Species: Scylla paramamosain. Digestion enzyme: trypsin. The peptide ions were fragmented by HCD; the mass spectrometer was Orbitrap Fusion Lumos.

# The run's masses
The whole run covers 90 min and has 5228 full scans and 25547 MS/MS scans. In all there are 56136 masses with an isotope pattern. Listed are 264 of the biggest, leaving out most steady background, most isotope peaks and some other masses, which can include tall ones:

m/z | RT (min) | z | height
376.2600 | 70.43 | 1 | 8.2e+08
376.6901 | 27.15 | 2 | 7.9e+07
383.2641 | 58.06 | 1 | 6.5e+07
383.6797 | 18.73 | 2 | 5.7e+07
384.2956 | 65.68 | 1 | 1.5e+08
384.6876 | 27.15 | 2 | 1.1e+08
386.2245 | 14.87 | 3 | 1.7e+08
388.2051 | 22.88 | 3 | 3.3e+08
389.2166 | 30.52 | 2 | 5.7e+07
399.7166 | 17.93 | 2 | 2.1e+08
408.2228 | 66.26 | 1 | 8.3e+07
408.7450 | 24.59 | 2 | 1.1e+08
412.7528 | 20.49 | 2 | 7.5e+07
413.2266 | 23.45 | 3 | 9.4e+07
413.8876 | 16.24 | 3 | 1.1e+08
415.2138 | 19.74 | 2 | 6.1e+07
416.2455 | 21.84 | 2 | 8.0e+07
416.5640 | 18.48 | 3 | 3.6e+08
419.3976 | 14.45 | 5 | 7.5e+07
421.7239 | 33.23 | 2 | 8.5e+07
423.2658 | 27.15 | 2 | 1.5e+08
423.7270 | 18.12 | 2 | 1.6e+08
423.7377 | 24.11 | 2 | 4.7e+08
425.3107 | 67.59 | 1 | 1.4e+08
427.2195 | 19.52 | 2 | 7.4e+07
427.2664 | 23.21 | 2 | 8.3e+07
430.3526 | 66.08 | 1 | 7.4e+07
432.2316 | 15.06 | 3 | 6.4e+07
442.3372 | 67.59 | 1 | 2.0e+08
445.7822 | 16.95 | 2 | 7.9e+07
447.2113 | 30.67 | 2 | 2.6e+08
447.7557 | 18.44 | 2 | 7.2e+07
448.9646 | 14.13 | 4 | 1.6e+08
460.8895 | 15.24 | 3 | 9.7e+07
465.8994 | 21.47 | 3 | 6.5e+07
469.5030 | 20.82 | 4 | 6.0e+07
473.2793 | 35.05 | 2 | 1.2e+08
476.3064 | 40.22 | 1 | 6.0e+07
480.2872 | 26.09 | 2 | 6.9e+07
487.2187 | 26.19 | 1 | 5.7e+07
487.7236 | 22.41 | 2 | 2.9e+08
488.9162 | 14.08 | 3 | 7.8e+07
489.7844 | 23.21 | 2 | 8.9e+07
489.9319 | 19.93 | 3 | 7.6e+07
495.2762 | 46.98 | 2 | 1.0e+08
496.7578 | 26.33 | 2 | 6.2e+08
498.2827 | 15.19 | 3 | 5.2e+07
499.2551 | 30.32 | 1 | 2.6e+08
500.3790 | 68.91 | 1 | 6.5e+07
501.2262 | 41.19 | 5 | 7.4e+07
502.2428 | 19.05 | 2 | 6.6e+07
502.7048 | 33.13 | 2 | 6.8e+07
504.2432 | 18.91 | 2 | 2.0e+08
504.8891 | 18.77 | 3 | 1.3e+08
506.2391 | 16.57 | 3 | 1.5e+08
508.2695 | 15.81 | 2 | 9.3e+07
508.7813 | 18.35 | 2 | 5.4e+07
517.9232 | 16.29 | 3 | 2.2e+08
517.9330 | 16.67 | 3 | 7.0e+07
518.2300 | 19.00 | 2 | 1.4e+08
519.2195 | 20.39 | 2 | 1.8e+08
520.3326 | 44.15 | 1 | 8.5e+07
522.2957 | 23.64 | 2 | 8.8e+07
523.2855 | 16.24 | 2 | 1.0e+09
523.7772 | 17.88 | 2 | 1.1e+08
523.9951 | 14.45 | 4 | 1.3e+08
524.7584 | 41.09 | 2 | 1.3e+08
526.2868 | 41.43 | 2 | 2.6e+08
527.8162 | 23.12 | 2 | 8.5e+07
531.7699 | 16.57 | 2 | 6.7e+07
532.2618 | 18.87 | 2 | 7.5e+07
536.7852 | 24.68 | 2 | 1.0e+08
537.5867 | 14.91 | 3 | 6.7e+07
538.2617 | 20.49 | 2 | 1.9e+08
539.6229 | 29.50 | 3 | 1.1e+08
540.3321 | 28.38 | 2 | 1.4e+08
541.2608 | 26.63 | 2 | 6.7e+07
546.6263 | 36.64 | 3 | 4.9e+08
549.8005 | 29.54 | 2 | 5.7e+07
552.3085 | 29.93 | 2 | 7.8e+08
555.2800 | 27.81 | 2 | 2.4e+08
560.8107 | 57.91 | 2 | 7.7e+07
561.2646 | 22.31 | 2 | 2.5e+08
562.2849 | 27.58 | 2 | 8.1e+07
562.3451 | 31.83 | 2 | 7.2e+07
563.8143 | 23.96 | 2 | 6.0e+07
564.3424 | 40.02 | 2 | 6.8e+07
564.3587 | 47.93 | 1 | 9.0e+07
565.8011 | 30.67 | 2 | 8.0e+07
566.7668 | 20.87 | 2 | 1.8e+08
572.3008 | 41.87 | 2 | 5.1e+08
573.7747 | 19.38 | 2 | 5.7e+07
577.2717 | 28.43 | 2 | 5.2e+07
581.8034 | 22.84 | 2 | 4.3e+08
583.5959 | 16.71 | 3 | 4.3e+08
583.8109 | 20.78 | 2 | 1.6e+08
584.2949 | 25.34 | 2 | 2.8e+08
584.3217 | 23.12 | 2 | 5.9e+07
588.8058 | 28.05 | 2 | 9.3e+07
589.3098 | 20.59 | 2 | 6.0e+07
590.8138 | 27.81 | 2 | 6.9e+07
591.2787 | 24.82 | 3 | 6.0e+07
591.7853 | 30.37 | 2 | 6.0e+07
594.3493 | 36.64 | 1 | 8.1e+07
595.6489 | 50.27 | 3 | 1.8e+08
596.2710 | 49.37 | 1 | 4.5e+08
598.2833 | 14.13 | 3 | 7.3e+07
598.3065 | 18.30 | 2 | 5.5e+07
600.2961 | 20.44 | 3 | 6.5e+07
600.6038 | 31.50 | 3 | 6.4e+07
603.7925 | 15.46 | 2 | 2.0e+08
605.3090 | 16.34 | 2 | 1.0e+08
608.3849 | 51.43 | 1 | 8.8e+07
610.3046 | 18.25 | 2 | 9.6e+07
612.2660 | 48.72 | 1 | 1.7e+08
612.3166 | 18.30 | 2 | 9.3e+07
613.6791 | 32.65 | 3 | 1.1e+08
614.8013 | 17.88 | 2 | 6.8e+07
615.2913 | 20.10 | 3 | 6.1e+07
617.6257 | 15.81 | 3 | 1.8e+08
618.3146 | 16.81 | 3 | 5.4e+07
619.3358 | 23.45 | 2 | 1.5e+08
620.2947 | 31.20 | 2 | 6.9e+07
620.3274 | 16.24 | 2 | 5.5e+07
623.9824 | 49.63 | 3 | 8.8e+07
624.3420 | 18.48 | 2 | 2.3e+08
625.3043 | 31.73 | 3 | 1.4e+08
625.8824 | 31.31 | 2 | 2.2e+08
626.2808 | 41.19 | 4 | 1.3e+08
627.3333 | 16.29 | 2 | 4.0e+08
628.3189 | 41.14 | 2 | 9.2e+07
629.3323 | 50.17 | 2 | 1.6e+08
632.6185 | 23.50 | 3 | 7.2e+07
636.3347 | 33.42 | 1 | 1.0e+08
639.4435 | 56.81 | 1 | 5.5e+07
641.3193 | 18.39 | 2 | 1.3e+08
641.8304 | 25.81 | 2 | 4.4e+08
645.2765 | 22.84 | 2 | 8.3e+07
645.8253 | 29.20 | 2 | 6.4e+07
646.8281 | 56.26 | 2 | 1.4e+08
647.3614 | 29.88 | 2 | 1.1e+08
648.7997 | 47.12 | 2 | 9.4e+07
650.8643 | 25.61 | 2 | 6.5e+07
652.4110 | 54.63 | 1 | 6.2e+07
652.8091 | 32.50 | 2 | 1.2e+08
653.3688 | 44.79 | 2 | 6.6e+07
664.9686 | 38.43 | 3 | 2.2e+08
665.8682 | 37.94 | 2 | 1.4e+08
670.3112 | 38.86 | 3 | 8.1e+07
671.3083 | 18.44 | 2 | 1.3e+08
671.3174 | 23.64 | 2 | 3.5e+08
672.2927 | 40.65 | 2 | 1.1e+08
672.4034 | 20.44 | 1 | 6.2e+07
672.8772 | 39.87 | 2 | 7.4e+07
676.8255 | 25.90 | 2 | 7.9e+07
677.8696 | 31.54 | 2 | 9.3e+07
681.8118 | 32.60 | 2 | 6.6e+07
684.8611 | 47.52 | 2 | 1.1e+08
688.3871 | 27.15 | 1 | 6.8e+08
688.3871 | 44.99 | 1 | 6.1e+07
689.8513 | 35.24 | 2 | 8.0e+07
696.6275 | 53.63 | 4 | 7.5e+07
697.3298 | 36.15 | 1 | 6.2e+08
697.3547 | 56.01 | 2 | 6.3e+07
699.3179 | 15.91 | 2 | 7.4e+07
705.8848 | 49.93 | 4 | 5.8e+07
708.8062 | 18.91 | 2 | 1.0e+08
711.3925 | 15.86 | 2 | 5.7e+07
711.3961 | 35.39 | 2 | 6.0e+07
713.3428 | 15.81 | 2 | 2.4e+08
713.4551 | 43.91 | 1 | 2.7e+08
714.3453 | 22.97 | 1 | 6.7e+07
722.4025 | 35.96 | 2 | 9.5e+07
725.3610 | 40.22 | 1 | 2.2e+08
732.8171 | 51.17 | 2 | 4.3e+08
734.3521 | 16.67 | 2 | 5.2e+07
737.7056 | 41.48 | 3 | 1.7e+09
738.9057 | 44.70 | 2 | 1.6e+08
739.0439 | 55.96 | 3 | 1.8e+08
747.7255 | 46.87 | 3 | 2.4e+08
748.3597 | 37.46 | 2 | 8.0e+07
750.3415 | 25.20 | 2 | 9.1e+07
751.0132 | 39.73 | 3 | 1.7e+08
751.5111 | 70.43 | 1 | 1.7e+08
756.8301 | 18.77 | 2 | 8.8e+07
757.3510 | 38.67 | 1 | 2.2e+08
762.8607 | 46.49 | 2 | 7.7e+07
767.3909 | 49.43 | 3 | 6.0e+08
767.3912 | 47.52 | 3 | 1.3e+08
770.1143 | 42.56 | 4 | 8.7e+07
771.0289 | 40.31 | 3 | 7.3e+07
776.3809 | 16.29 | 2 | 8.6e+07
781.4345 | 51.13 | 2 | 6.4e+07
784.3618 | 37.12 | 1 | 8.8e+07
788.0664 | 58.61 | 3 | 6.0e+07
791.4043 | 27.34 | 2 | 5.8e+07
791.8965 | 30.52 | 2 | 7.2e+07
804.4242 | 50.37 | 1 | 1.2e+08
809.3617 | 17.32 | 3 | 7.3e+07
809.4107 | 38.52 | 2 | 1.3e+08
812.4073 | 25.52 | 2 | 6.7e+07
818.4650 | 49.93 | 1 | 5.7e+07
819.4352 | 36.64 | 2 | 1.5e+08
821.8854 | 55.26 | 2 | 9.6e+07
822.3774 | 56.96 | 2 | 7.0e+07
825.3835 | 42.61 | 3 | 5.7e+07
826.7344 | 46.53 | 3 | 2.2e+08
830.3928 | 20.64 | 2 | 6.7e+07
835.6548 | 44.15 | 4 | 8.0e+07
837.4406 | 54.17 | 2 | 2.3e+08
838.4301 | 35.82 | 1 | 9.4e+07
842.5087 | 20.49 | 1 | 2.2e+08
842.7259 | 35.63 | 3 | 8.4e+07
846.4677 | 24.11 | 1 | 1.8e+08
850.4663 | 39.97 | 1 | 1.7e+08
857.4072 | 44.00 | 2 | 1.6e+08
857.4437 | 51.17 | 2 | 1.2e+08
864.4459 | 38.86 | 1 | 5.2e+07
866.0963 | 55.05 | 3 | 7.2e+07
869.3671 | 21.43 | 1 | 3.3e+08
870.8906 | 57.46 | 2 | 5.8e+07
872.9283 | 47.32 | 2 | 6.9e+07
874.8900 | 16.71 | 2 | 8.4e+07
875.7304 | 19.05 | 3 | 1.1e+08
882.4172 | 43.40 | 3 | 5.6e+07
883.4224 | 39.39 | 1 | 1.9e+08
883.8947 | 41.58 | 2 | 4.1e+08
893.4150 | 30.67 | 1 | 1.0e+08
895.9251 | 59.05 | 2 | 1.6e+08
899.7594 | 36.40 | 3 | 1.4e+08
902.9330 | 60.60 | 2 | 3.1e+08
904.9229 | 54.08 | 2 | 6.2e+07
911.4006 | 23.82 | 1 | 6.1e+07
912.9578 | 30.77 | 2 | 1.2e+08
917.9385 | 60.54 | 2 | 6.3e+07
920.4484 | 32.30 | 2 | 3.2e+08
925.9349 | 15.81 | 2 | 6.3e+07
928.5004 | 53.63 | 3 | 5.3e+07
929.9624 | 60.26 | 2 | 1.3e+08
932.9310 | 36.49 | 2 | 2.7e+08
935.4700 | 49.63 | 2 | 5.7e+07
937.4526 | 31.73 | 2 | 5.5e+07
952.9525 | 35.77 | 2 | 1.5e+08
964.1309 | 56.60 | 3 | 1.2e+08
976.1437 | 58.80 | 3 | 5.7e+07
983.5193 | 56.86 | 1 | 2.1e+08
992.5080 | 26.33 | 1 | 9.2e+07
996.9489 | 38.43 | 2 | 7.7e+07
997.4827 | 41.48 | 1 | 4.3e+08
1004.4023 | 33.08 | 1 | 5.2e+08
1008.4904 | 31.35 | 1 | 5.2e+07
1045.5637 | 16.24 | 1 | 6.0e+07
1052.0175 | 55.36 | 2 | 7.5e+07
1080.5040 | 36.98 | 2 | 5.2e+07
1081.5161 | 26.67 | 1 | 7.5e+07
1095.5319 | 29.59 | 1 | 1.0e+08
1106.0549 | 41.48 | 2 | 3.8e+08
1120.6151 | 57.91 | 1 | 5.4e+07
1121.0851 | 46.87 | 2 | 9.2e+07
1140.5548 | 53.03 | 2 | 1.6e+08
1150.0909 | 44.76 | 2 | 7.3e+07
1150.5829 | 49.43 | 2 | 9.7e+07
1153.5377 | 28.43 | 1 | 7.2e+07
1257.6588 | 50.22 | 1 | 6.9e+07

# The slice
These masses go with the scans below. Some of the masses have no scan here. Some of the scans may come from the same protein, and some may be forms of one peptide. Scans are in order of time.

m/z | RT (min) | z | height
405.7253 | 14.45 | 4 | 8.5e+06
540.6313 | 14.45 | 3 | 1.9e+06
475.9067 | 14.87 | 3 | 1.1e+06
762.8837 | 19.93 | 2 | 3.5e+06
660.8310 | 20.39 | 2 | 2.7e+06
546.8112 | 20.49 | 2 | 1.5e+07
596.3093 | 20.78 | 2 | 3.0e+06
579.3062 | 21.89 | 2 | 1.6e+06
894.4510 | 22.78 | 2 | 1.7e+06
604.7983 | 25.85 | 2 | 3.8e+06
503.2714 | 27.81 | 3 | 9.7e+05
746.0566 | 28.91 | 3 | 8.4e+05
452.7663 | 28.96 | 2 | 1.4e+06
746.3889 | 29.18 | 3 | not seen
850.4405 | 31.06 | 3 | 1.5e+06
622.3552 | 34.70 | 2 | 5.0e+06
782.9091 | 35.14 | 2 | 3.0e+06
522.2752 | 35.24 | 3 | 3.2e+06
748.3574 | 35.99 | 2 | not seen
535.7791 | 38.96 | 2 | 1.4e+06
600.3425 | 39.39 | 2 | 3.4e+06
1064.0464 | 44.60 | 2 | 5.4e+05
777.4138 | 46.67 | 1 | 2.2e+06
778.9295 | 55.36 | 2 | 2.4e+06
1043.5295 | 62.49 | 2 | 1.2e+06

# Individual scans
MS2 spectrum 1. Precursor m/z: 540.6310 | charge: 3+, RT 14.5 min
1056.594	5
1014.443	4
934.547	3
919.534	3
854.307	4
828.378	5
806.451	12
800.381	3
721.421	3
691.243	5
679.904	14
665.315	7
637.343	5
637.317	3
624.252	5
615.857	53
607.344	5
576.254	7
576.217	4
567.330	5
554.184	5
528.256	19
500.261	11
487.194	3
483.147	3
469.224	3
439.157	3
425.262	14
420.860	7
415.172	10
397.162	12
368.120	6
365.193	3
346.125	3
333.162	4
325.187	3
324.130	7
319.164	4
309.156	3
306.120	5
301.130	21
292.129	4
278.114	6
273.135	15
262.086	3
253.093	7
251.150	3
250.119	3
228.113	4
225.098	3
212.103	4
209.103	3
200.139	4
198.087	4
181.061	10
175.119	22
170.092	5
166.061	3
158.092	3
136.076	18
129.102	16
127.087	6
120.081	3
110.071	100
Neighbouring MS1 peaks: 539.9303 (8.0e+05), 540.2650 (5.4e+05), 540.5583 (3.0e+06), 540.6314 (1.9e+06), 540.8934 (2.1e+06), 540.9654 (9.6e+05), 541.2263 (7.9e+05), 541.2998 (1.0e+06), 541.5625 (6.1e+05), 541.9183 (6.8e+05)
Top candidate: NM(ox)KPNLLRPDLHR
Chance of being right: 0.99
From: SMB domain-containing protein (O3P69_007356, A0AAW0V3Y8)
Peak labels: 110.071 is Imm-H | 158.092 is y1-NH3 | 175.119 is y1 | 198.087 is b2-CH4SO | 212.103 is internal PN | 251.150 is internal LH | 262.086 is b2 | 325.187 is internal PNL | 425.262 is y3 | 469.224 is b4-H2O | 567.330 is y9^2+ | 607.344 is y10-NH3^2+ | 615.857 is y10^2+ | 637.343 is y5 | 679.904 is y11^2+

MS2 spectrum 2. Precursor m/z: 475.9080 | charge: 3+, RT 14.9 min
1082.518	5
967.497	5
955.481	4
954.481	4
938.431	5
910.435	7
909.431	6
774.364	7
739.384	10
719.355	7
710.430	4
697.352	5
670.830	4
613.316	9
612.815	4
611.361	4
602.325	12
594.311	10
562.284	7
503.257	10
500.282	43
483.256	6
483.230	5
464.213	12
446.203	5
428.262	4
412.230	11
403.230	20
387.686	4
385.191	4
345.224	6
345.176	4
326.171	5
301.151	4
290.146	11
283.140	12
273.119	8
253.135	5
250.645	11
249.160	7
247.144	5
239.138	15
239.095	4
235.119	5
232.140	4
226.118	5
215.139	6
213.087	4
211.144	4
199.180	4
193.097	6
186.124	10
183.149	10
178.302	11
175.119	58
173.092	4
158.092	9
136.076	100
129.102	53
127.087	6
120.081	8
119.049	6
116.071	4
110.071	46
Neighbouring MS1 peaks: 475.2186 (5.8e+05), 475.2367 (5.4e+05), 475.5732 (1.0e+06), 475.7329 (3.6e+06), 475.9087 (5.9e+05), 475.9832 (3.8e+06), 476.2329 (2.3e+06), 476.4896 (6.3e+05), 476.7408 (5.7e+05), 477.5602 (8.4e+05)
Top candidate: TNKDEVHVQAER
Chance of being right: 0.99
From: Integrin beta (O3P69_002792, A0AAW0UMA3)
Peak labels: 110.071 is Imm-H | 158.092 is y1-NH3 | 175.119 is y1 | 503.257 is y4 | 602.325 is y5 | 739.384 is y6 | 967.497 is y8 | 1082.518 is y9

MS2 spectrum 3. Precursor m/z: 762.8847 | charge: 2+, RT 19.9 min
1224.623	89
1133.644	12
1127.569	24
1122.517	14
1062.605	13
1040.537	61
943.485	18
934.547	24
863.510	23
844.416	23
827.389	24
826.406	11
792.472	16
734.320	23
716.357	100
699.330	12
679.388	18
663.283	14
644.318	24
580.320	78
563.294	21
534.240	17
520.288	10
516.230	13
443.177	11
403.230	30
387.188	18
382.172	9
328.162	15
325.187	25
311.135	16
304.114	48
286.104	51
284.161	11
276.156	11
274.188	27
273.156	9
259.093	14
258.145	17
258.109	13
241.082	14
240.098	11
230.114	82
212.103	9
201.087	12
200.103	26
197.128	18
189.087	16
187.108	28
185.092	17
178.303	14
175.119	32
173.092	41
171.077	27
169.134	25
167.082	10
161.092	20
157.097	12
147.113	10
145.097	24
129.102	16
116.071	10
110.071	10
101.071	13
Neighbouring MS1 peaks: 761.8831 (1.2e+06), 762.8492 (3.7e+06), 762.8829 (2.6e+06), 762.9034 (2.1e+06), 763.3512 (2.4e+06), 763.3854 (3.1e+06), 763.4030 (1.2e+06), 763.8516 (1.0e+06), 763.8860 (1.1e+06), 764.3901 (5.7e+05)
Top candidate: TAGAPSPVQPTDEVR
Chance of being right: 0.99
From: Uncharacterized protein (O3P69_020269, A0AAW0TKJ5)
Peak labels: 101.071 is Imm-Q | 145.097 is a2 | 157.097 is internal PS-CO | 167.082 is internal PS-H2O | 169.134 is internal PV-CO | 173.092 is b2 | 175.119 is y1 | 185.092 is internal PS | 197.128 is internal PV | 200.103 is internal AGA | 212.103 is b3-H2O | 230.114 is b3 | 274.188 is y2 | 284.161 is internal SPV | 325.187 is internal PVQ | 403.230 is y3 | 443.177 is internal PTDE | 699.330 is y6-NH3 | 716.357 is y6 | 826.406 is y7-H2O | 827.389 is y7-NH3 | 844.416 is y7 | 943.485 is y8 | 1040.537 is y9 | 1127.569 is y10 | 1224.623 is y11

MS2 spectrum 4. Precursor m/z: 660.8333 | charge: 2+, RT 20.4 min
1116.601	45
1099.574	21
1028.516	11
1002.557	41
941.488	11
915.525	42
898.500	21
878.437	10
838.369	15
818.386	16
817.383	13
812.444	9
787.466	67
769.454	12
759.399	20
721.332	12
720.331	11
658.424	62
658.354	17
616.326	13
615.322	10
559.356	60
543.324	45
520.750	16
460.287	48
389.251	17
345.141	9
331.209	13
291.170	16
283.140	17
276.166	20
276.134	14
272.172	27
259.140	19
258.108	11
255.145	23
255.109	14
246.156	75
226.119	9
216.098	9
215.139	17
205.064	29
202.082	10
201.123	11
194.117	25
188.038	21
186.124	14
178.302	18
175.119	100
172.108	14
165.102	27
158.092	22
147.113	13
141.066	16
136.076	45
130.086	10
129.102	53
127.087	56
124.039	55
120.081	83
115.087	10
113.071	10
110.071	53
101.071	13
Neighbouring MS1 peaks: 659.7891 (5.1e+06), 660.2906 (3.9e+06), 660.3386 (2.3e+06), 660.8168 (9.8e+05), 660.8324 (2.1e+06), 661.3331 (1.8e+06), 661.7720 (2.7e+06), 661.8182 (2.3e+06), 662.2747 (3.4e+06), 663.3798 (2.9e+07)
Top candidate: GM(ox)NSQEVVALTR
Chance of being right: 0.99
From: Thymidine phosphorylase (O3P69_011185, A0AAW0ST83)
Peak labels: 101.071 is Imm-Q | 141.066 is b2-CH4SO | 158.092 is y1-NH3 | 175.119 is y1 | 205.064 is b2 | 255.109 is b3-CH4SO | 259.140 is y2-NH3 | 276.166 is y2 | 345.141 is internal SQE | 389.251 is y3 | 460.287 is y4 | 559.356 is y5 | 658.424 is y6 | 769.454 is y7-H2O | 787.466 is y7 | 898.500 is y8-NH3 | 915.525 is y8 | 1002.557 is y9 | 1099.574 is y10-NH3 | 1116.601 is y10

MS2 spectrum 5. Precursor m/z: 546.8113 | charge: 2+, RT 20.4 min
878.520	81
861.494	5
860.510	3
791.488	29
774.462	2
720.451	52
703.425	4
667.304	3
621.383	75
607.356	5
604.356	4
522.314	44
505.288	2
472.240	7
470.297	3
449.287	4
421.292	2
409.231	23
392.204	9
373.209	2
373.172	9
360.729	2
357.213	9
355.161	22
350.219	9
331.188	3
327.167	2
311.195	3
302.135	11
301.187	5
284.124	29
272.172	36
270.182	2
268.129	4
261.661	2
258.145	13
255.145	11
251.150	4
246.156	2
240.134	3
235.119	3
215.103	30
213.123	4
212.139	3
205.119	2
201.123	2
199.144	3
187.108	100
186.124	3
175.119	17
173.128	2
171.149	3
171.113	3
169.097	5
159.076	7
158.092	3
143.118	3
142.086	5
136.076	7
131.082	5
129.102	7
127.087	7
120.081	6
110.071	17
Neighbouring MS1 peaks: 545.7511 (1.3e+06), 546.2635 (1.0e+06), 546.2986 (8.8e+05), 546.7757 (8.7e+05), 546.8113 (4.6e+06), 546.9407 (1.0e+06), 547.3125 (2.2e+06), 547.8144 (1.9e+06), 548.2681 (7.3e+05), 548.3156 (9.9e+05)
Top candidate: DVSAVVIHPR
Chance of being right: 0.99
From: Serine proteinase-like protein (O3P69_010878, D6N3A2)
Peak labels: 110.071 is Imm-H | 131.082 is internal SA-CO | 143.118 is internal AV-CO | 158.092 is y1-NH3 | 159.076 is internal SA | 171.113 is internal AV | 171.149 is internal VV-CO | 175.119 is y1 | 187.108 is a2 | 199.144 is internal VV | 215.103 is b2 | 235.119 is internal HP | 240.134 is internal VSA-H2O | 251.150 is internal IH | 255.145 is y2-NH3 | 258.145 is internal VSA | 270.182 is internal AVV | 272.172 is y2 | 284.124 is b3-H2O | 302.135 is b3 | 311.195 is y5^2+ | 350.219 is internal VIH | 355.161 is b4-H2O | 357.213 is internal VSAV | 360.729 is y6^2+ | 373.172 is b4 | 392.204 is y3-NH3 | 409.231 is y3 | 449.287 is internal VVIH | 472.240 is b5 | 505.288 is y4-NH3 | 522.314 is y4 | 604.356 is y5-NH3 | 621.383 is y5 | 703.425 is y6-NH3 | 720.451 is y6 | 774.462 is y7-NH3 | 791.488 is y7 | 860.510 is y8-H2O | 861.494 is y8-NH3 | 878.520 is y8

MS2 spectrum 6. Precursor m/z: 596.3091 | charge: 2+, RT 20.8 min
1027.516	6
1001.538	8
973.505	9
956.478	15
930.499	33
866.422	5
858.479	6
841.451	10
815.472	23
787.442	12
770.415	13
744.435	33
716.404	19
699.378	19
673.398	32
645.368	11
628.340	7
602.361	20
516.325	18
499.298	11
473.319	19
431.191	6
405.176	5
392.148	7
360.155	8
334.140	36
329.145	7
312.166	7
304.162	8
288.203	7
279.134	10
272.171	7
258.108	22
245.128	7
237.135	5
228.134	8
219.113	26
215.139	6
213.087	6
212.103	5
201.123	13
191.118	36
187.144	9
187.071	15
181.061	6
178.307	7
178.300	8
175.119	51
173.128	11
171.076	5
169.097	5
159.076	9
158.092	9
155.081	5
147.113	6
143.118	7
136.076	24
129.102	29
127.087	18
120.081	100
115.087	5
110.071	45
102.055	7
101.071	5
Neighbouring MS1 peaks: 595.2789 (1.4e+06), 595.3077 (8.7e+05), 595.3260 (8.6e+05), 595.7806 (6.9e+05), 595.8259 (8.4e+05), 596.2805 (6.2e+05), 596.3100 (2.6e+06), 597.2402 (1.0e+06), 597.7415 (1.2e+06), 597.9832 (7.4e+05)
Top candidate: FADAAAEGIK(carb)R
Chance of being right: 0.70
Next best: another sequence or form, 0.30
From: Cytosol aminopeptidase domain-containing protein (O3P69_003824, A0AAW0UFT0), if the peptide is right
Peak labels: 102.055 is Imm-E | 120.081 is Imm-F | 158.092 is y1-NH3 | 159.076 is internal AD-CO | 175.119 is y1 | 187.071 is internal AD | 191.118 is a2 | 219.113 is b2 | 258.108 is internal ADA | 329.145 is internal ADAA | 334.140 is b3 | 405.176 is b4 | 499.298 is y4-NH3 | 516.325 is y4 | 628.340 is y5-NH3 | 645.368 is y5 | 699.378 is y6-NH3 | 716.404 is y6 | 770.415 is y7-NH3 | 787.442 is y7 | 841.451 is y8-NH3 | 858.479 is y8 | 956.478 is y9-NH3 | 973.505 is y9 | 1027.516 is y10-NH3

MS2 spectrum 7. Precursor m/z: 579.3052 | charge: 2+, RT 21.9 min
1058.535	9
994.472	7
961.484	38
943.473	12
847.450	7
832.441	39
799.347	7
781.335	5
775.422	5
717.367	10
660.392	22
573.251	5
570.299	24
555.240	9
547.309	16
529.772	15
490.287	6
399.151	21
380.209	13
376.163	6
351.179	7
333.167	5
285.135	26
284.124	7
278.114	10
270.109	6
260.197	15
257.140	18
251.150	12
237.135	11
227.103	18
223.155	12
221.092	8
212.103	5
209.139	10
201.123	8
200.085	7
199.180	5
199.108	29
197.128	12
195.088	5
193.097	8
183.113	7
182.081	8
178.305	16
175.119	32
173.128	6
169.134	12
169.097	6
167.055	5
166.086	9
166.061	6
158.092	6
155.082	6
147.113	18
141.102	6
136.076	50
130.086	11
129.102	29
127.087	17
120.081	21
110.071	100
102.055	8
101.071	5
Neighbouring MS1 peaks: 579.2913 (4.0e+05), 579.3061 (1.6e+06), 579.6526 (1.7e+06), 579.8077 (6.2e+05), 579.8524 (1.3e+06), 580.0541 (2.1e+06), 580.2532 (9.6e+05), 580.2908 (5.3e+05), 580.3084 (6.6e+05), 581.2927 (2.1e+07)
Top candidate: VPEGDIGTEIK
Chance of being right: 0.99
From: Eukaryotic translation initiation factor 5A (O3P69_007045, K9J9V0)
Peak labels: 102.055 is Imm-E | 129.102 is y1-H2O | 130.086 is y1-NH3 | 147.113 is y1 | 169.134 is a2 | 197.128 is b2 | 260.197 is y2 | 284.124 is internal PEG | 399.151 is internal PEGD | 490.287 is y4 | 529.772 is y10^2+ | 547.309 is y5 | 570.299 is parent-H2O^2+ | 660.392 is y6 | 775.422 is y7 | 832.441 is y8 | 943.473 is y9-H2O | 961.484 is y9 | 1058.535 is y10

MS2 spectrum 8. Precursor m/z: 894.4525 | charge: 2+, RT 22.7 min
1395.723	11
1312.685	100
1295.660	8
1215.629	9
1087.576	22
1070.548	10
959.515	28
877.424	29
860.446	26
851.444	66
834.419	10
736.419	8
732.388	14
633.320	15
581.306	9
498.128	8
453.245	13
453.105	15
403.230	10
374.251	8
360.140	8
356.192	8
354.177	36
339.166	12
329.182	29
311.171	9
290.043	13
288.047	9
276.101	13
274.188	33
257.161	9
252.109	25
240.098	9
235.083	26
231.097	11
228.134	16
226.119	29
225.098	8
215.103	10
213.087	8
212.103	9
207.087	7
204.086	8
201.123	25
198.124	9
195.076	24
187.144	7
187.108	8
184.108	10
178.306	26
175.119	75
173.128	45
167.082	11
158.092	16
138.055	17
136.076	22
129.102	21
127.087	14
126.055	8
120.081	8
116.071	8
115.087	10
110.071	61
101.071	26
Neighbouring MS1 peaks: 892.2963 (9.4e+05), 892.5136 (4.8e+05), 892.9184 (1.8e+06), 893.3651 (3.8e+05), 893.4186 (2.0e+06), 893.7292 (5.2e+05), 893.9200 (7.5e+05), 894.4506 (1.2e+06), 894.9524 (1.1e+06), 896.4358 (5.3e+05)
Top candidate: TVQM(ox)PQQVQVTEEVR
Chance of being right: 0.99
From: Uncharacterized protein (O3P69_020269, A0AAW0TKJ5)
Peak labels: 101.071 is Imm-Q | 158.092 is y1-NH3 | 173.128 is a2 | 175.119 is y1 | 201.123 is b2 | 257.161 is y2-NH3 | 274.188 is y2 | 311.171 is b3-H2O | 329.182 is b3 | 354.177 is internal PQQ | 356.192 is internal QQV | 360.140 is internal TEE | 403.230 is y3 | 453.245 is internal PQQV | 581.306 is internal PQQVQ | 633.320 is y5 | 732.388 is y6 | 860.446 is y7 | 959.515 is y8 | 1070.548 is y9-NH3 | 1087.576 is y9 | 1215.629 is y10 | 1295.660 is y11-NH3 | 1312.685 is y11 | 1395.723 is y12-CH4SO

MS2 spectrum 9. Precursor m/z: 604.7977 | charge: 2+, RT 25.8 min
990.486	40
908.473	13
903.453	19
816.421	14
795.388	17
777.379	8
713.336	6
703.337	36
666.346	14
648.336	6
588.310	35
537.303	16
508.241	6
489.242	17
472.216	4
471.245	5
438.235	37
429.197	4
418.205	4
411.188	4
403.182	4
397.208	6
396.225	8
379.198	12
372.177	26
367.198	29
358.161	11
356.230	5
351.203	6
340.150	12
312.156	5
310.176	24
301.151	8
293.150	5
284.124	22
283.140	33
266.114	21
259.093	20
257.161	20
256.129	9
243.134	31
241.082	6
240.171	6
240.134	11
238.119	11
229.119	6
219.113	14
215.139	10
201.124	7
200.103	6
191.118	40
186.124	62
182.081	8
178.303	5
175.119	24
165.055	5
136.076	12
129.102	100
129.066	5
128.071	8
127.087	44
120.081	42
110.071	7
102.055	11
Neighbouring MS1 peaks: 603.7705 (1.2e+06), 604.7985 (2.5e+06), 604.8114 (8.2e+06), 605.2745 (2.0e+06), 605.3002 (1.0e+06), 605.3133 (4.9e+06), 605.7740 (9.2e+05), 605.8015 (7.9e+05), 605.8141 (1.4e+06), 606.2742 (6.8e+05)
Top candidate: AFSSLDVAQDR
Chance of being right: 0.99
From: SMB domain-containing protein (O3P69_007356, A0AAW0V3Y8)
Peak labels: 120.081 is Imm-F | 175.119 is y1 | 191.118 is a2 | 219.113 is b2 | 403.182 is internal SSLD | 418.205 is y3 | 472.216 is y4-NH3 | 489.242 is y4 | 588.310 is y5 | 703.337 is y6 | 816.421 is y7 | 903.453 is y8 | 990.486 is y9

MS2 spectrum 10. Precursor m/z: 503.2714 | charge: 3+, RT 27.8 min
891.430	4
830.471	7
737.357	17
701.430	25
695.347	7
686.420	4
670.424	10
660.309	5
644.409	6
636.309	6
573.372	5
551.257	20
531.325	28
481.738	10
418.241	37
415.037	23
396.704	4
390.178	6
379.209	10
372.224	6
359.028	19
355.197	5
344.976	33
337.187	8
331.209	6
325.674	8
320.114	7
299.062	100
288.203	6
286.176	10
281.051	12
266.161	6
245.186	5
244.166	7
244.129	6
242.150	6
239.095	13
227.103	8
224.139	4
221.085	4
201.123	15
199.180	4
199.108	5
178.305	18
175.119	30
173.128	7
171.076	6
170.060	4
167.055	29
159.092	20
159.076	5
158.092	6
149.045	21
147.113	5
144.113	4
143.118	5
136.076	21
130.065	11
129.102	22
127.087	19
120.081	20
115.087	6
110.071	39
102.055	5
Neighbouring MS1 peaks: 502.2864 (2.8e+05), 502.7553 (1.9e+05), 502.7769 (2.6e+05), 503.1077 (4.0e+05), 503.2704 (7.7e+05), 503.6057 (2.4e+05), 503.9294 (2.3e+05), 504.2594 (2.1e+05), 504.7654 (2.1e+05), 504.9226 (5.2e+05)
Top candidate: HKPEWEGLISGVR
Chance of being right: 0.99
From: a variant or close relative of SMB domain-containing protein (O3P69_007356, A0AAW0V3Y8)
Peak labels: 102.055 is Imm-E | 110.071 is Imm-H | 158.092 is y1-NH3 | 159.092 is Imm-W | 175.119 is y1 | 244.129 is internal SGV | 266.161 is b2 | 331.209 is y3 | 337.187 is internal KPE-H2O | 355.197 is internal KPE | 418.241 is y4 | 531.325 is y5 | 644.409 is y6 | 701.430 is y7 | 830.471 is y8

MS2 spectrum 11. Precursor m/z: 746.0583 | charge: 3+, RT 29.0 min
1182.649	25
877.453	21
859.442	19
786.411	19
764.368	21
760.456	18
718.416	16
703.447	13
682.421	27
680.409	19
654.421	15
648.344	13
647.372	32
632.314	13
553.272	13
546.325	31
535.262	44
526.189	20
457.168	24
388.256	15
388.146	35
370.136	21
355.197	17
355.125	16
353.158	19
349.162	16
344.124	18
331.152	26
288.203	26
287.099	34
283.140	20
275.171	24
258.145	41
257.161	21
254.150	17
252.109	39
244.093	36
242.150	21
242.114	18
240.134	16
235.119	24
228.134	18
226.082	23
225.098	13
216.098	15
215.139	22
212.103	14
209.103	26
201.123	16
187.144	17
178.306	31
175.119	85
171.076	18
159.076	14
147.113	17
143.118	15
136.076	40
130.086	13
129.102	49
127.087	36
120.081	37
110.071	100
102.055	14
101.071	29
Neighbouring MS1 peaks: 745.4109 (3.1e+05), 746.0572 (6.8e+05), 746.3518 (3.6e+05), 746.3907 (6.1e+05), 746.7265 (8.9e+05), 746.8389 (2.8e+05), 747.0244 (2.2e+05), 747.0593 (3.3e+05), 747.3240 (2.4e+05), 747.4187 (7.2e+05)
Top candidate: NPHNTVTLVQNEELTGTIQK
Chance of being right: 0.99
From: Integrin beta (O3P69_002792, A0AAW0UMA3)
Peak labels: 101.071 is Imm-Q | 102.055 is Imm-E | 110.071 is Imm-H | 129.102 is y1-H2O | 130.086 is y1-NH3 | 147.113 is y1 | 212.103 is b2 | 257.161 is y2-H2O | 258.145 is y2-NH3 | 275.171 is y2 | 331.152 is b3-H2O | 349.162 is b3 | 353.158 is internal HNT | 388.256 is y3 | 546.325 is y5 | 647.372 is y6 | 760.456 is y7 | 764.368 is b7 | 859.442 is b8-H2O | 877.453 is b8

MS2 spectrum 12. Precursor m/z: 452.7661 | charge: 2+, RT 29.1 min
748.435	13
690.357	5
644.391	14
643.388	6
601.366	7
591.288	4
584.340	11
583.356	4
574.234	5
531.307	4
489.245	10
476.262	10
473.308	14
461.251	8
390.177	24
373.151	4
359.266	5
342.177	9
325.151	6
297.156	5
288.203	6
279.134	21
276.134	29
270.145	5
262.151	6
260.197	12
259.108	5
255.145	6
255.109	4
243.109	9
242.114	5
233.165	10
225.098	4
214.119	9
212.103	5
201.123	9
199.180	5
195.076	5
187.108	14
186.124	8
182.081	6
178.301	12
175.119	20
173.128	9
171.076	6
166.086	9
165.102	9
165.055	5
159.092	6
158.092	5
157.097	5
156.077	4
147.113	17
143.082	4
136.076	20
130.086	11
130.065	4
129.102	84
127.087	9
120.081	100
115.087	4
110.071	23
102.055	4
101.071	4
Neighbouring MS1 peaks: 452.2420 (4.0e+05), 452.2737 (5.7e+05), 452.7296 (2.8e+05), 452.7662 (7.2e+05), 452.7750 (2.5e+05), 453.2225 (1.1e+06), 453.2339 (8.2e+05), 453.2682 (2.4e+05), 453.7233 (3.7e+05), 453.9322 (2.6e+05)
Top candidate: GVFQNVLK
Chance of being right: 0.95
From: Serine proteinase-like protein (O3P69_010878, D6N3A2)
Peak labels: 101.071 is Imm-Q | 120.081 is Imm-F | 129.102 is a2 | 130.086 is y1-NH3 | 147.113 is y1 | 157.097 is b2 | 260.197 is y2 | 342.177 is internal QNV | 359.266 is y3 | 390.177 is internal FQN | 473.308 is y4 | 489.245 is internal VFQN | 584.340 is y5-NH3 | 601.366 is y5 | 748.435 is y6

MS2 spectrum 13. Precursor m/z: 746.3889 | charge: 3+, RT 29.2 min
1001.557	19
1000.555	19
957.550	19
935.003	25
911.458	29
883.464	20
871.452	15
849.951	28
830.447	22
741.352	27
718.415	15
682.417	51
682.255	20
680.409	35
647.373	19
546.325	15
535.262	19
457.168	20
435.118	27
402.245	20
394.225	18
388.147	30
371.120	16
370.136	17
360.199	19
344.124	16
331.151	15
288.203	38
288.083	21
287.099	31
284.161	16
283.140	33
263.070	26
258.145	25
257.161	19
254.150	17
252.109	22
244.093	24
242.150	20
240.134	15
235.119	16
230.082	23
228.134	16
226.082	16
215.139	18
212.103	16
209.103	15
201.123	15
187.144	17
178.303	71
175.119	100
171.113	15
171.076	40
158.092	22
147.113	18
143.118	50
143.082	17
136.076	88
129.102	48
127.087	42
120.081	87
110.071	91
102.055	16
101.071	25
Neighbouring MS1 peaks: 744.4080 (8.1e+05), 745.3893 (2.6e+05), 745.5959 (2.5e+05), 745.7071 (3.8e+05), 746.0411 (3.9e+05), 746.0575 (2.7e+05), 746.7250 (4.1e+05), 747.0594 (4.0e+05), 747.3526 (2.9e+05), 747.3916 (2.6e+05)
Top candidate: NPHNTVTLVQNEELTGTIQK as its M+1 isotope
Chance of being right: 0.45
Next best: another sequence or form, 0.55
From: Integrin beta (O3P69_002792, A0AAW0UMA3), if the peptide is right
Peak labels: 101.071 is Imm-Q | 102.055 is Imm-E | 110.071 is Imm-H | 129.102 is y1-H2O | 147.113 is y1 | 212.103 is b2 | 257.161 is y2-H2O | 258.145 is y2-NH3 | 331.151 is b3-H2O | 546.325 is y5 | 647.373 is y6

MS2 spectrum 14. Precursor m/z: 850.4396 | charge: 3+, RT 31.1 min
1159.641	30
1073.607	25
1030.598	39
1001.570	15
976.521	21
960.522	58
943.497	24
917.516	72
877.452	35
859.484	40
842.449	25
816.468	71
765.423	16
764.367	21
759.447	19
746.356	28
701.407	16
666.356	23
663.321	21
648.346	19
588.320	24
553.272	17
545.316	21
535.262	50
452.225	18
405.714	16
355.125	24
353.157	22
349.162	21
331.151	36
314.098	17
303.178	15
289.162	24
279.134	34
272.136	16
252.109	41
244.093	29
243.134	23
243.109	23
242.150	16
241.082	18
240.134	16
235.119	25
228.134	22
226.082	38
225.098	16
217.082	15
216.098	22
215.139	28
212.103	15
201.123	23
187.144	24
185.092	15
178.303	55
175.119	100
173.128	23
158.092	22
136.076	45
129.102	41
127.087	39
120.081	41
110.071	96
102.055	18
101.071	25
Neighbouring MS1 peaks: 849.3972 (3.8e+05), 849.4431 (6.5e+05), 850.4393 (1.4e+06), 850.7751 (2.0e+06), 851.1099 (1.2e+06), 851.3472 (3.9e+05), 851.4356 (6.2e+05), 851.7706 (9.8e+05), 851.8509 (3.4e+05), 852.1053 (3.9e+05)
Top candidate: unidentified

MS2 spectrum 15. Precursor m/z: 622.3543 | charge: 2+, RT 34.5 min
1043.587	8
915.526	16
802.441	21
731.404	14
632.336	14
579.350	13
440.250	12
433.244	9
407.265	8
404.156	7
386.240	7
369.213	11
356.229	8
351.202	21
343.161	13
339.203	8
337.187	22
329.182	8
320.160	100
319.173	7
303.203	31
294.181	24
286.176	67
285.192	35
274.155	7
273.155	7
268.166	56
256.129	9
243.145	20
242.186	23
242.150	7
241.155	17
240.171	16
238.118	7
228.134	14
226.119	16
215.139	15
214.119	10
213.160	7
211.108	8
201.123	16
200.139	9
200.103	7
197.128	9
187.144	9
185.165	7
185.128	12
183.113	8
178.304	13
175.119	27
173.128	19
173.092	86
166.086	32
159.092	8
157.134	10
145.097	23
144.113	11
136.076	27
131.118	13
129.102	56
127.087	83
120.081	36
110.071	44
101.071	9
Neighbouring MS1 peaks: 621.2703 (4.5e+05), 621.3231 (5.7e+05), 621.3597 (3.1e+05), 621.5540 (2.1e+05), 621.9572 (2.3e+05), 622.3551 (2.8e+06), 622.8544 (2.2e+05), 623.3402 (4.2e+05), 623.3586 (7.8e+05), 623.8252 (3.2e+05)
Top candidate: TVQLAVALESGR
Chance of being right: 0.90
From: Cytosol aminopeptidase domain-containing protein (O3P69_003824, A0AAW0UFT0)
Peak labels: 101.071 is Imm-Q | 173.128 is a2 | 175.119 is y1 | 183.113 is b2-H2O | 201.123 is b2 | 319.173 is y3 | 329.182 is b3 | 632.336 is y6 | 731.404 is y7 | 802.441 is y8 | 915.526 is y9 | 1043.587 is y10

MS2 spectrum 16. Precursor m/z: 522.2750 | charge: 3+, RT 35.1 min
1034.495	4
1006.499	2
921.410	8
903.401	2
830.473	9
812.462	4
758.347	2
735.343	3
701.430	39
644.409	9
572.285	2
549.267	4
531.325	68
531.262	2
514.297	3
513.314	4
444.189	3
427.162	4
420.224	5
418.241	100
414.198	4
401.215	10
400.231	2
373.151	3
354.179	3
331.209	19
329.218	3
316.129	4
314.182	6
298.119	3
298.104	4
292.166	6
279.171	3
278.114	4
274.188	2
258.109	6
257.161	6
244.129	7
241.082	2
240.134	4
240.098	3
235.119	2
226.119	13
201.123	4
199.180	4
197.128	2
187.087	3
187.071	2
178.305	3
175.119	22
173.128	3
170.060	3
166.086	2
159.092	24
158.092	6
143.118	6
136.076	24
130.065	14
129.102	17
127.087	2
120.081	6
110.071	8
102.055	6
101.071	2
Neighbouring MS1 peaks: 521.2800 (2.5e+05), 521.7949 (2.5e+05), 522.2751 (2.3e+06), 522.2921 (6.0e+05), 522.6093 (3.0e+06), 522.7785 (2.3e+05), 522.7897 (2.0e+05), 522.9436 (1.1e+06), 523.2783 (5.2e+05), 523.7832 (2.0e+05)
Top candidate: YKQEWEGLISGVR
Chance of being right: 0.98
From: SMB domain-containing protein (O3P69_007356, A0AAW0V3Y8)
Peak labels: 101.071 is Imm-Q | 102.055 is Imm-E | 136.076 is Imm-Y | 158.092 is y1-NH3 | 159.092 is Imm-W | 173.128 is internal IS-CO | 175.119 is y1 | 187.071 is internal EG | 201.123 is internal IS | 226.119 is internal SGV-H2O | 240.098 is internal QE-H2O | 244.129 is internal SGV | 257.161 is y2-NH3 | 258.109 is internal QE | 274.188 is y2 | 292.166 is b2 | 298.119 is internal EW-H2O | 314.182 is y3-NH3 | 316.129 is internal EW | 331.209 is y3 | 373.151 is internal WEG | 400.231 is y4-H2O | 401.215 is y4-NH3 | 418.241 is y4 | 420.224 is b3 | 444.189 is internal QEW | 513.314 is y5-H2O | 514.297 is y5-NH3 | 531.262 is b4-H2O | 531.325 is y5 | 549.267 is b4 | 572.285 is internal KQEW | 644.409 is y6 | 701.430 is y7 | 735.343 is b5 | 812.462 is y8-H2O | 830.473 is y8 | 903.401 is b7-H2O | 921.410 is b7 | 1006.499 is a8 | 1034.495 is b8

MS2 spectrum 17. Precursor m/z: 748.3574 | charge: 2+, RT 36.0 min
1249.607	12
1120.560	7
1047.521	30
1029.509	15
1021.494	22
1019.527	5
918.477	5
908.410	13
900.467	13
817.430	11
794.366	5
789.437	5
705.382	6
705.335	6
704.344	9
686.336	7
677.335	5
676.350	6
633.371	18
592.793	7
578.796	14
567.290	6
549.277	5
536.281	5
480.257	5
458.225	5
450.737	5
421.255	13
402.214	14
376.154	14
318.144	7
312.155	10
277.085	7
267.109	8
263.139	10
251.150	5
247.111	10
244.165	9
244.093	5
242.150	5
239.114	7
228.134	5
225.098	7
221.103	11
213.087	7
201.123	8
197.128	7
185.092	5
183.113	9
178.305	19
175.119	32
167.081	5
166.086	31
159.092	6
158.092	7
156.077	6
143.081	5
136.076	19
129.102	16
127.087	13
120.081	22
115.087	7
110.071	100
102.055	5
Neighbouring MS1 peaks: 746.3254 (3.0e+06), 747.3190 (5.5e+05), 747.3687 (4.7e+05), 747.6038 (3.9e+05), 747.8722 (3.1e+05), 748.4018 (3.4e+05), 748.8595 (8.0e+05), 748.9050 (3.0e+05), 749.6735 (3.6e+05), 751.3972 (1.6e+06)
Top candidate: VM(ox)EVLNEEDFVR
Chance of being right: 0.99
From: Phosphoenolpyruvate carboxykinase [GTP] (O3P69_009798, A0AAW0SLV4)
Peak labels: 102.055 is Imm-E | 120.081 is Imm-F | 158.092 is y1-NH3 | 175.119 is y1 | 183.113 is b2-CH4SO | 247.111 is b2 | 312.155 is b3-CH4SO | 376.154 is b3 | 421.255 is y3 | 536.281 is y4 | 794.366 is y6 | 908.410 is y7 | 1021.494 is y8 | 1120.560 is y9 | 1249.607 is y10

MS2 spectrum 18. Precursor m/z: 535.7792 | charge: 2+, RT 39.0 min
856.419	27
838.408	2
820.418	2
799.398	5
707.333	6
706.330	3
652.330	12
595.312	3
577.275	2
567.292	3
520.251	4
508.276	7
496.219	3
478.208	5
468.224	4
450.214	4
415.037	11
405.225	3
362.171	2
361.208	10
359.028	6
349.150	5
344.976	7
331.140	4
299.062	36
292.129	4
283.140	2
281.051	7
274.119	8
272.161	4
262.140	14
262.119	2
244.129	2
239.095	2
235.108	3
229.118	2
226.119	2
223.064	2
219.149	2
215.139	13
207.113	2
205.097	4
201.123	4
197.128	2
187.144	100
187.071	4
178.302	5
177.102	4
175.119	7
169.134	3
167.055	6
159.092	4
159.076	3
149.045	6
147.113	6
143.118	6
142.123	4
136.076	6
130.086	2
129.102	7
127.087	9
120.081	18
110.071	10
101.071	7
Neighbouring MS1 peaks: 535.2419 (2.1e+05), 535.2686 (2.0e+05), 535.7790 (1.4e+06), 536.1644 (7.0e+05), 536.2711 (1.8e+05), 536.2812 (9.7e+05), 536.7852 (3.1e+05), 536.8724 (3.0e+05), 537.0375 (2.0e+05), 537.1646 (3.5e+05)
Top candidate: TLGFGSFVDK
Chance of being right: 0.99
From: Integrin beta (O3P69_002792, A0AAW0UMA3)
Peak labels: 120.081 is Imm-F | 129.102 is y1-H2O | 130.086 is y1-NH3 | 147.113 is y1 | 177.102 is internal GF-CO | 187.144 is a2 | 197.128 is b2-H2O | 205.097 is internal GF | 207.113 is internal SF-CO | 215.139 is b2 | 235.108 is internal SF | 244.129 is y2-H2O | 262.119 is internal GFG | 262.140 is y2 | 272.161 is b3 | 274.119 is internal FGS-H2O | 292.129 is internal FGS | 349.150 is internal GFGS | 361.208 is y3 | 362.171 is internal FVD | 508.276 is y4 | 595.312 is y5 | 652.330 is y6 | 799.398 is y7 | 838.408 is y8-H2O | 856.419 is y8

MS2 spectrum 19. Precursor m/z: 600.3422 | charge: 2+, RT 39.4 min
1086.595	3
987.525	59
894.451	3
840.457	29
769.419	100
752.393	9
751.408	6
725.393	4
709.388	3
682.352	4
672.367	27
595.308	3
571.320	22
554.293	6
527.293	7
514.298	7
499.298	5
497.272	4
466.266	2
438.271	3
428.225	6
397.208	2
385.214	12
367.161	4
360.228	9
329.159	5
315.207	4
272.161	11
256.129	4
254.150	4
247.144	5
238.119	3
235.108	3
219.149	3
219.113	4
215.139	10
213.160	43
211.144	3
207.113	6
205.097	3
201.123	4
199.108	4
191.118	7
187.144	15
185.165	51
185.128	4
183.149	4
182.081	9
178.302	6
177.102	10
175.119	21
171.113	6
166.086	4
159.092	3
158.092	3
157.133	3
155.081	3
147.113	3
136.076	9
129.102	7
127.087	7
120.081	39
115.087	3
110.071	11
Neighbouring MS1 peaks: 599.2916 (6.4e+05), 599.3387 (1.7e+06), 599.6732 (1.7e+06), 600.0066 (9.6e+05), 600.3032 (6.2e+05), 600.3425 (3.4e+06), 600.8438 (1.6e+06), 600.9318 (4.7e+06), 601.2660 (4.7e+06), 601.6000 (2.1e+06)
Top candidate: LVFAPTGPLER
Chance of being right: 0.99
From: Cytosol aminopeptidase domain-containing protein (O3P69_003824, A0AAW0UFT0)
Peak labels: 120.081 is Imm-F | 127.087 is internal GP-CO | 155.081 is internal GP | 158.092 is y1-NH3 | 171.113 is internal PT-CO | 175.119 is y1 | 183.149 is internal PL-CO | 185.165 is a2 | 191.118 is internal FA-CO | 199.108 is internal PT | 211.144 is internal PL | 213.160 is b2 | 219.113 is internal FA | 219.149 is internal VF-CO | 238.119 is internal PTG-H2O | 247.144 is internal VF | 256.129 is internal PTG | 360.228 is b3 | 385.214 is y7^2+ | 397.208 is internal GPLE | 466.266 is internal PTGPL | 497.272 is y4-NH3 | 514.298 is y4 | 554.293 is y5-NH3 | 571.320 is y5 | 595.308 is internal PTGPLE | 672.367 is y6 | 751.408 is y7-H2O | 752.393 is y7-NH3 | 769.419 is y7 | 840.457 is y8 | 987.525 is y9 | 1086.595 is y10

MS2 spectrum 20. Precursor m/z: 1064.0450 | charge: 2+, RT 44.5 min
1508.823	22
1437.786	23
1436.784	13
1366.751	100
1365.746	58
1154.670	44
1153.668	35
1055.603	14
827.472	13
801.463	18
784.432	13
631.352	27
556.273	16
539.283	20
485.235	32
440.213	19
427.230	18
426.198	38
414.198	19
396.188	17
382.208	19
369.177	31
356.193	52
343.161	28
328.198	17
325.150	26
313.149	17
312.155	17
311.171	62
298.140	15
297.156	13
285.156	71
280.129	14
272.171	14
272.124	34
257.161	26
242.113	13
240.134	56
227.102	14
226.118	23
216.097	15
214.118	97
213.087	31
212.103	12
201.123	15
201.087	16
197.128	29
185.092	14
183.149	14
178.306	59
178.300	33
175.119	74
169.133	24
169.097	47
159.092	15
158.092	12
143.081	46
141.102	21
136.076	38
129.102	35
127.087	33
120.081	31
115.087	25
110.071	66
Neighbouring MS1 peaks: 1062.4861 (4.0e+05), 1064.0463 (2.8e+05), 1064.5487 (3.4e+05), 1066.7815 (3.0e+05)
Top candidate: AAAAAAEAAPDVNIIM(ox)GASQLR
Chance of being right: 0.75
Next best: another sequence or form, 0.25
From: Uncharacterized protein (O3P69_020269, A0AAW0TKJ5), if the peptide is right
Peak labels: 115.087 is a2 | 143.081 is b2 | 158.092 is y1-NH3 | 175.119 is y1 | 214.118 is b3 | 216.097 is internal GAS | 240.134 is internal AAP | 257.161 is a4 | 272.124 is internal AAE | 285.156 is b4 | 312.155 is internal PDV | 328.198 is a5 | 343.161 is internal AAAE | 356.193 is b5 | 369.177 is internal EAAP | 426.198 is internal PDVN | 427.230 is b6 | 539.283 is internal PDVNI | 556.273 is b7 | 631.352 is y6 | 827.472 is y8-CH4SO | 1153.668 is y11-CH4SO | 1154.670 is y11-CH4SO isotope | 1365.746 is y13-CH4SO | 1436.784 is y14-CH4SO | 1437.786 is y14-CH4SO isotope

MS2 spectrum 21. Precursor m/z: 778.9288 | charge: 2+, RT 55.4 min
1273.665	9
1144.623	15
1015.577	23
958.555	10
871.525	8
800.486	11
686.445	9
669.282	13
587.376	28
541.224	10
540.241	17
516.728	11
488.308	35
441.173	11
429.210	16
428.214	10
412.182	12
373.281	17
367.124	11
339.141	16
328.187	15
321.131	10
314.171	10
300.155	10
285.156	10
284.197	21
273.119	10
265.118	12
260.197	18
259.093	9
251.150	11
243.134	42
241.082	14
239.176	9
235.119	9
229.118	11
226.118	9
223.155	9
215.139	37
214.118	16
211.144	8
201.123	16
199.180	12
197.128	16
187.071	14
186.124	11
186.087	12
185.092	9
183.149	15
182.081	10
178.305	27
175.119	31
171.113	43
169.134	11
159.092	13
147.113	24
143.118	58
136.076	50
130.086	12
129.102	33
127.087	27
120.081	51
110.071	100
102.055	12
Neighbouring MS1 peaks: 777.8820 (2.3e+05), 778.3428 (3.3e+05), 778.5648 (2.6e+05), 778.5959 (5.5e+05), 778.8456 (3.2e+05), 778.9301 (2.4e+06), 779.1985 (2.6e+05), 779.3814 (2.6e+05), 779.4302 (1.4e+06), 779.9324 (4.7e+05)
Top candidate: GLLEEGSANVVDLIK
Chance of being right: 0.99
From: Integrin beta (O3P69_002792, A0AAW0UMA3)
Peak labels: 102.055 is Imm-E | 129.102 is y1-H2O | 130.086 is y1-NH3 | 143.118 is a2 | 147.113 is y1 | 171.113 is b2 | 260.197 is y2 | 273.119 is internal SAN | 284.197 is b3 | 285.156 is internal ANV | 314.171 is internal VVD | 328.187 is internal VDL | 373.281 is y3 | 428.214 is internal NVVD | 488.308 is y4 | 587.376 is y5 | 686.445 is y6 | 800.486 is y7 | 871.525 is y8 | 958.555 is y9 | 1015.577 is y10 | 1144.623 is y11 | 1273.665 is y12

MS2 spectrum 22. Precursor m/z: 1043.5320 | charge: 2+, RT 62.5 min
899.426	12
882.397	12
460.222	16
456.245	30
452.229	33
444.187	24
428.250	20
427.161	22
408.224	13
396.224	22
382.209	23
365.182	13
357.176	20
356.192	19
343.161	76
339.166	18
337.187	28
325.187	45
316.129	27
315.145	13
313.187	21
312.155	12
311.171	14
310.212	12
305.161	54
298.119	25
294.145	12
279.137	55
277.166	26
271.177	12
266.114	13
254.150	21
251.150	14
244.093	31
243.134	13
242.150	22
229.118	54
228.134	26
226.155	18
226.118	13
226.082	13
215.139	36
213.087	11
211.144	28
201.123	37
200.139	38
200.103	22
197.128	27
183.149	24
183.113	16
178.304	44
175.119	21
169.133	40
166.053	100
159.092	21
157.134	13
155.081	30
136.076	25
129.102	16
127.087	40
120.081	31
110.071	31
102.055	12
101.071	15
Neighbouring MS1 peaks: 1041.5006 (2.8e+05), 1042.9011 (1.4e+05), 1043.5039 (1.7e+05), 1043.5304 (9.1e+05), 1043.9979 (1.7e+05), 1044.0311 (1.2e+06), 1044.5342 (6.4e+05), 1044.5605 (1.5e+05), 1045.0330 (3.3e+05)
Top candidate: VENIQWEILTEGPVQALM(ox)
Chance of being right: 0.45
Next best: another sequence or form, 0.55
From: SMB domain-containing protein (O3P69_007356, A0AAW0V3Y8), if the peptide is right
Peak labels: 101.071 is Imm-Q | 102.055 is Imm-E | 159.092 is Imm-W | 166.053 is y1 | 201.123 is a2 | 215.139 is y2-CH4SO | 229.118 is b2 | 254.150 is internal GPV | 279.137 is y2 | 313.187 is internal QAL | 325.187 is internal PVQ | 339.166 is internal ENI-H2O | 343.161 is b3 | 356.192 is internal NIQ | 357.176 is internal ENI | 382.209 is internal GPVQ | 396.224 is internal PVQA | 428.250 is a4 | 444.187 is internal QWE | 456.245 is b4 | 460.222 is y4-H2O | 882.397 is b7-NH3 | 899.426 is b7

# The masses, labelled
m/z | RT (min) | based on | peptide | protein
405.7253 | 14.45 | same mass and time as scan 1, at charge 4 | NM(ox)KPNLLRPDLHR | SMB domain-containing protein (A0AAW0V3Y8)
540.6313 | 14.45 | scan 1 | NM(ox)KPNLLRPDLHR | SMB domain-containing protein (A0AAW0V3Y8)
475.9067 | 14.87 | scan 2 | TNKDEVHVQAER | Integrin beta (A0AAW0UMA3)
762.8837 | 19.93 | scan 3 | TAGAPSPVQPTDEVR | Uncharacterized protein (A0AAW0TKJ5)
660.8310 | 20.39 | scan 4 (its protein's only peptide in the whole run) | GM(ox)NSQEVVALTR | Thymidine phosphorylase (A0AAW0ST83) (rests on one peptide)
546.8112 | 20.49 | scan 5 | DVSAVVIHPR | Serine proteinase-like protein (D6N3A2)
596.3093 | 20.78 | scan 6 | FADAAAEGIK(carb)R (uncertain) | Cytosol aminopeptidase domain-containing protein (A0AAW0UFT0), if the peptide is right
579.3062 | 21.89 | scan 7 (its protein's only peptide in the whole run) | VPEGDIGTEIK | Eukaryotic translation initiation factor 5A (K9J9V0) (rests on one peptide)
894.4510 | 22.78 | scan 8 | TVQM(ox)PQQVQVTEEVR | Uncharacterized protein (A0AAW0TKJ5)
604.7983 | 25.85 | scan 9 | AFSSLDVAQDR | SMB domain-containing protein (A0AAW0V3Y8)
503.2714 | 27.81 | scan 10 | HKPEWEGLISGVR | a variant or close relative of SMB domain-containing protein (A0AAW0V3Y8)
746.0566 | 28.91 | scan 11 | NPHNTVTLVQNEELTGTIQK | Integrin beta (A0AAW0UMA3)
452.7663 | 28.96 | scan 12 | GVFQNVLK | Serine proteinase-like protein (D6N3A2)
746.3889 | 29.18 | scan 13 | NPHNTVTLVQNEELTGTIQK as its M+1 isotope (only a guess) | Integrin beta (A0AAW0UMA3), if the peptide is right
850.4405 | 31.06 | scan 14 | unassigned | -
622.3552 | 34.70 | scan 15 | TVQLAVALESGR | Cytosol aminopeptidase domain-containing protein (A0AAW0UFT0)
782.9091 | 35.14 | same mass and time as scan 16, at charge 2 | YKQEWEGLISGVR | SMB domain-containing protein (A0AAW0V3Y8)
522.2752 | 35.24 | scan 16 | YKQEWEGLISGVR | SMB domain-containing protein (A0AAW0V3Y8)
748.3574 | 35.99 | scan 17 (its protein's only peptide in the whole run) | VM(ox)EVLNEEDFVR | Phosphoenolpyruvate carboxykinase [GTP] (A0AAW0SLV4) (rests on one peptide)
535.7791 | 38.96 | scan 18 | TLGFGSFVDK | Integrin beta (A0AAW0UMA3)
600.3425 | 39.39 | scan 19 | LVFAPTGPLER | Cytosol aminopeptidase domain-containing protein (A0AAW0UFT0)
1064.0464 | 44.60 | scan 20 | AAAAAAEAAPDVNIIM(ox)GASQLR (uncertain) | Uncharacterized protein (A0AAW0TKJ5), if the peptide is right
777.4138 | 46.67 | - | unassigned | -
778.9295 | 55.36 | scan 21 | GLLEEGSANVVDLIK | Integrin beta (A0AAW0UMA3)
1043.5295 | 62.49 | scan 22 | VENIQWEILTEGPVQALM(ox) (only a guess) | SMB domain-containing protein (A0AAW0V3Y8), if the peptide is right

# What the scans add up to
- Scans 1, 9, 10 and 16: 4 peptides of SMB domain-containing protein (O3P69_007356, A0AAW0V3Y8) or of its close relatives. Scan 22 may belong here too.
- Scans 2, 11, 18 and 21: 4 peptides of Integrin beta (O3P69_002792, A0AAW0UMA3). These scans cover residues 75-94, 175-184, 350-364 and 692-703 of its 782 residues. Scan 13 may belong here too.
- Scans 3 and 8: 2 peptides of Uncharacterized protein (O3P69_020269, A0AAW0TKJ5). These scans cover residues 222-236 and 301-315 of its 1414 residues. Scan 20 may belong here too.
- Scans 5 and 12: 2 peptides of Serine proteinase-like protein (O3P69_010878, D6N3A2). These scans cover residues 185-194 and 251-258 of its 369 residues.
- Scans 15 and 19: 2 peptides of Cytosol aminopeptidase domain-containing protein (O3P69_003824, A0AAW0UFT0). These scans cover residues 88-98 and 178-189 of its 528 residues. Scan 6 may belong here too.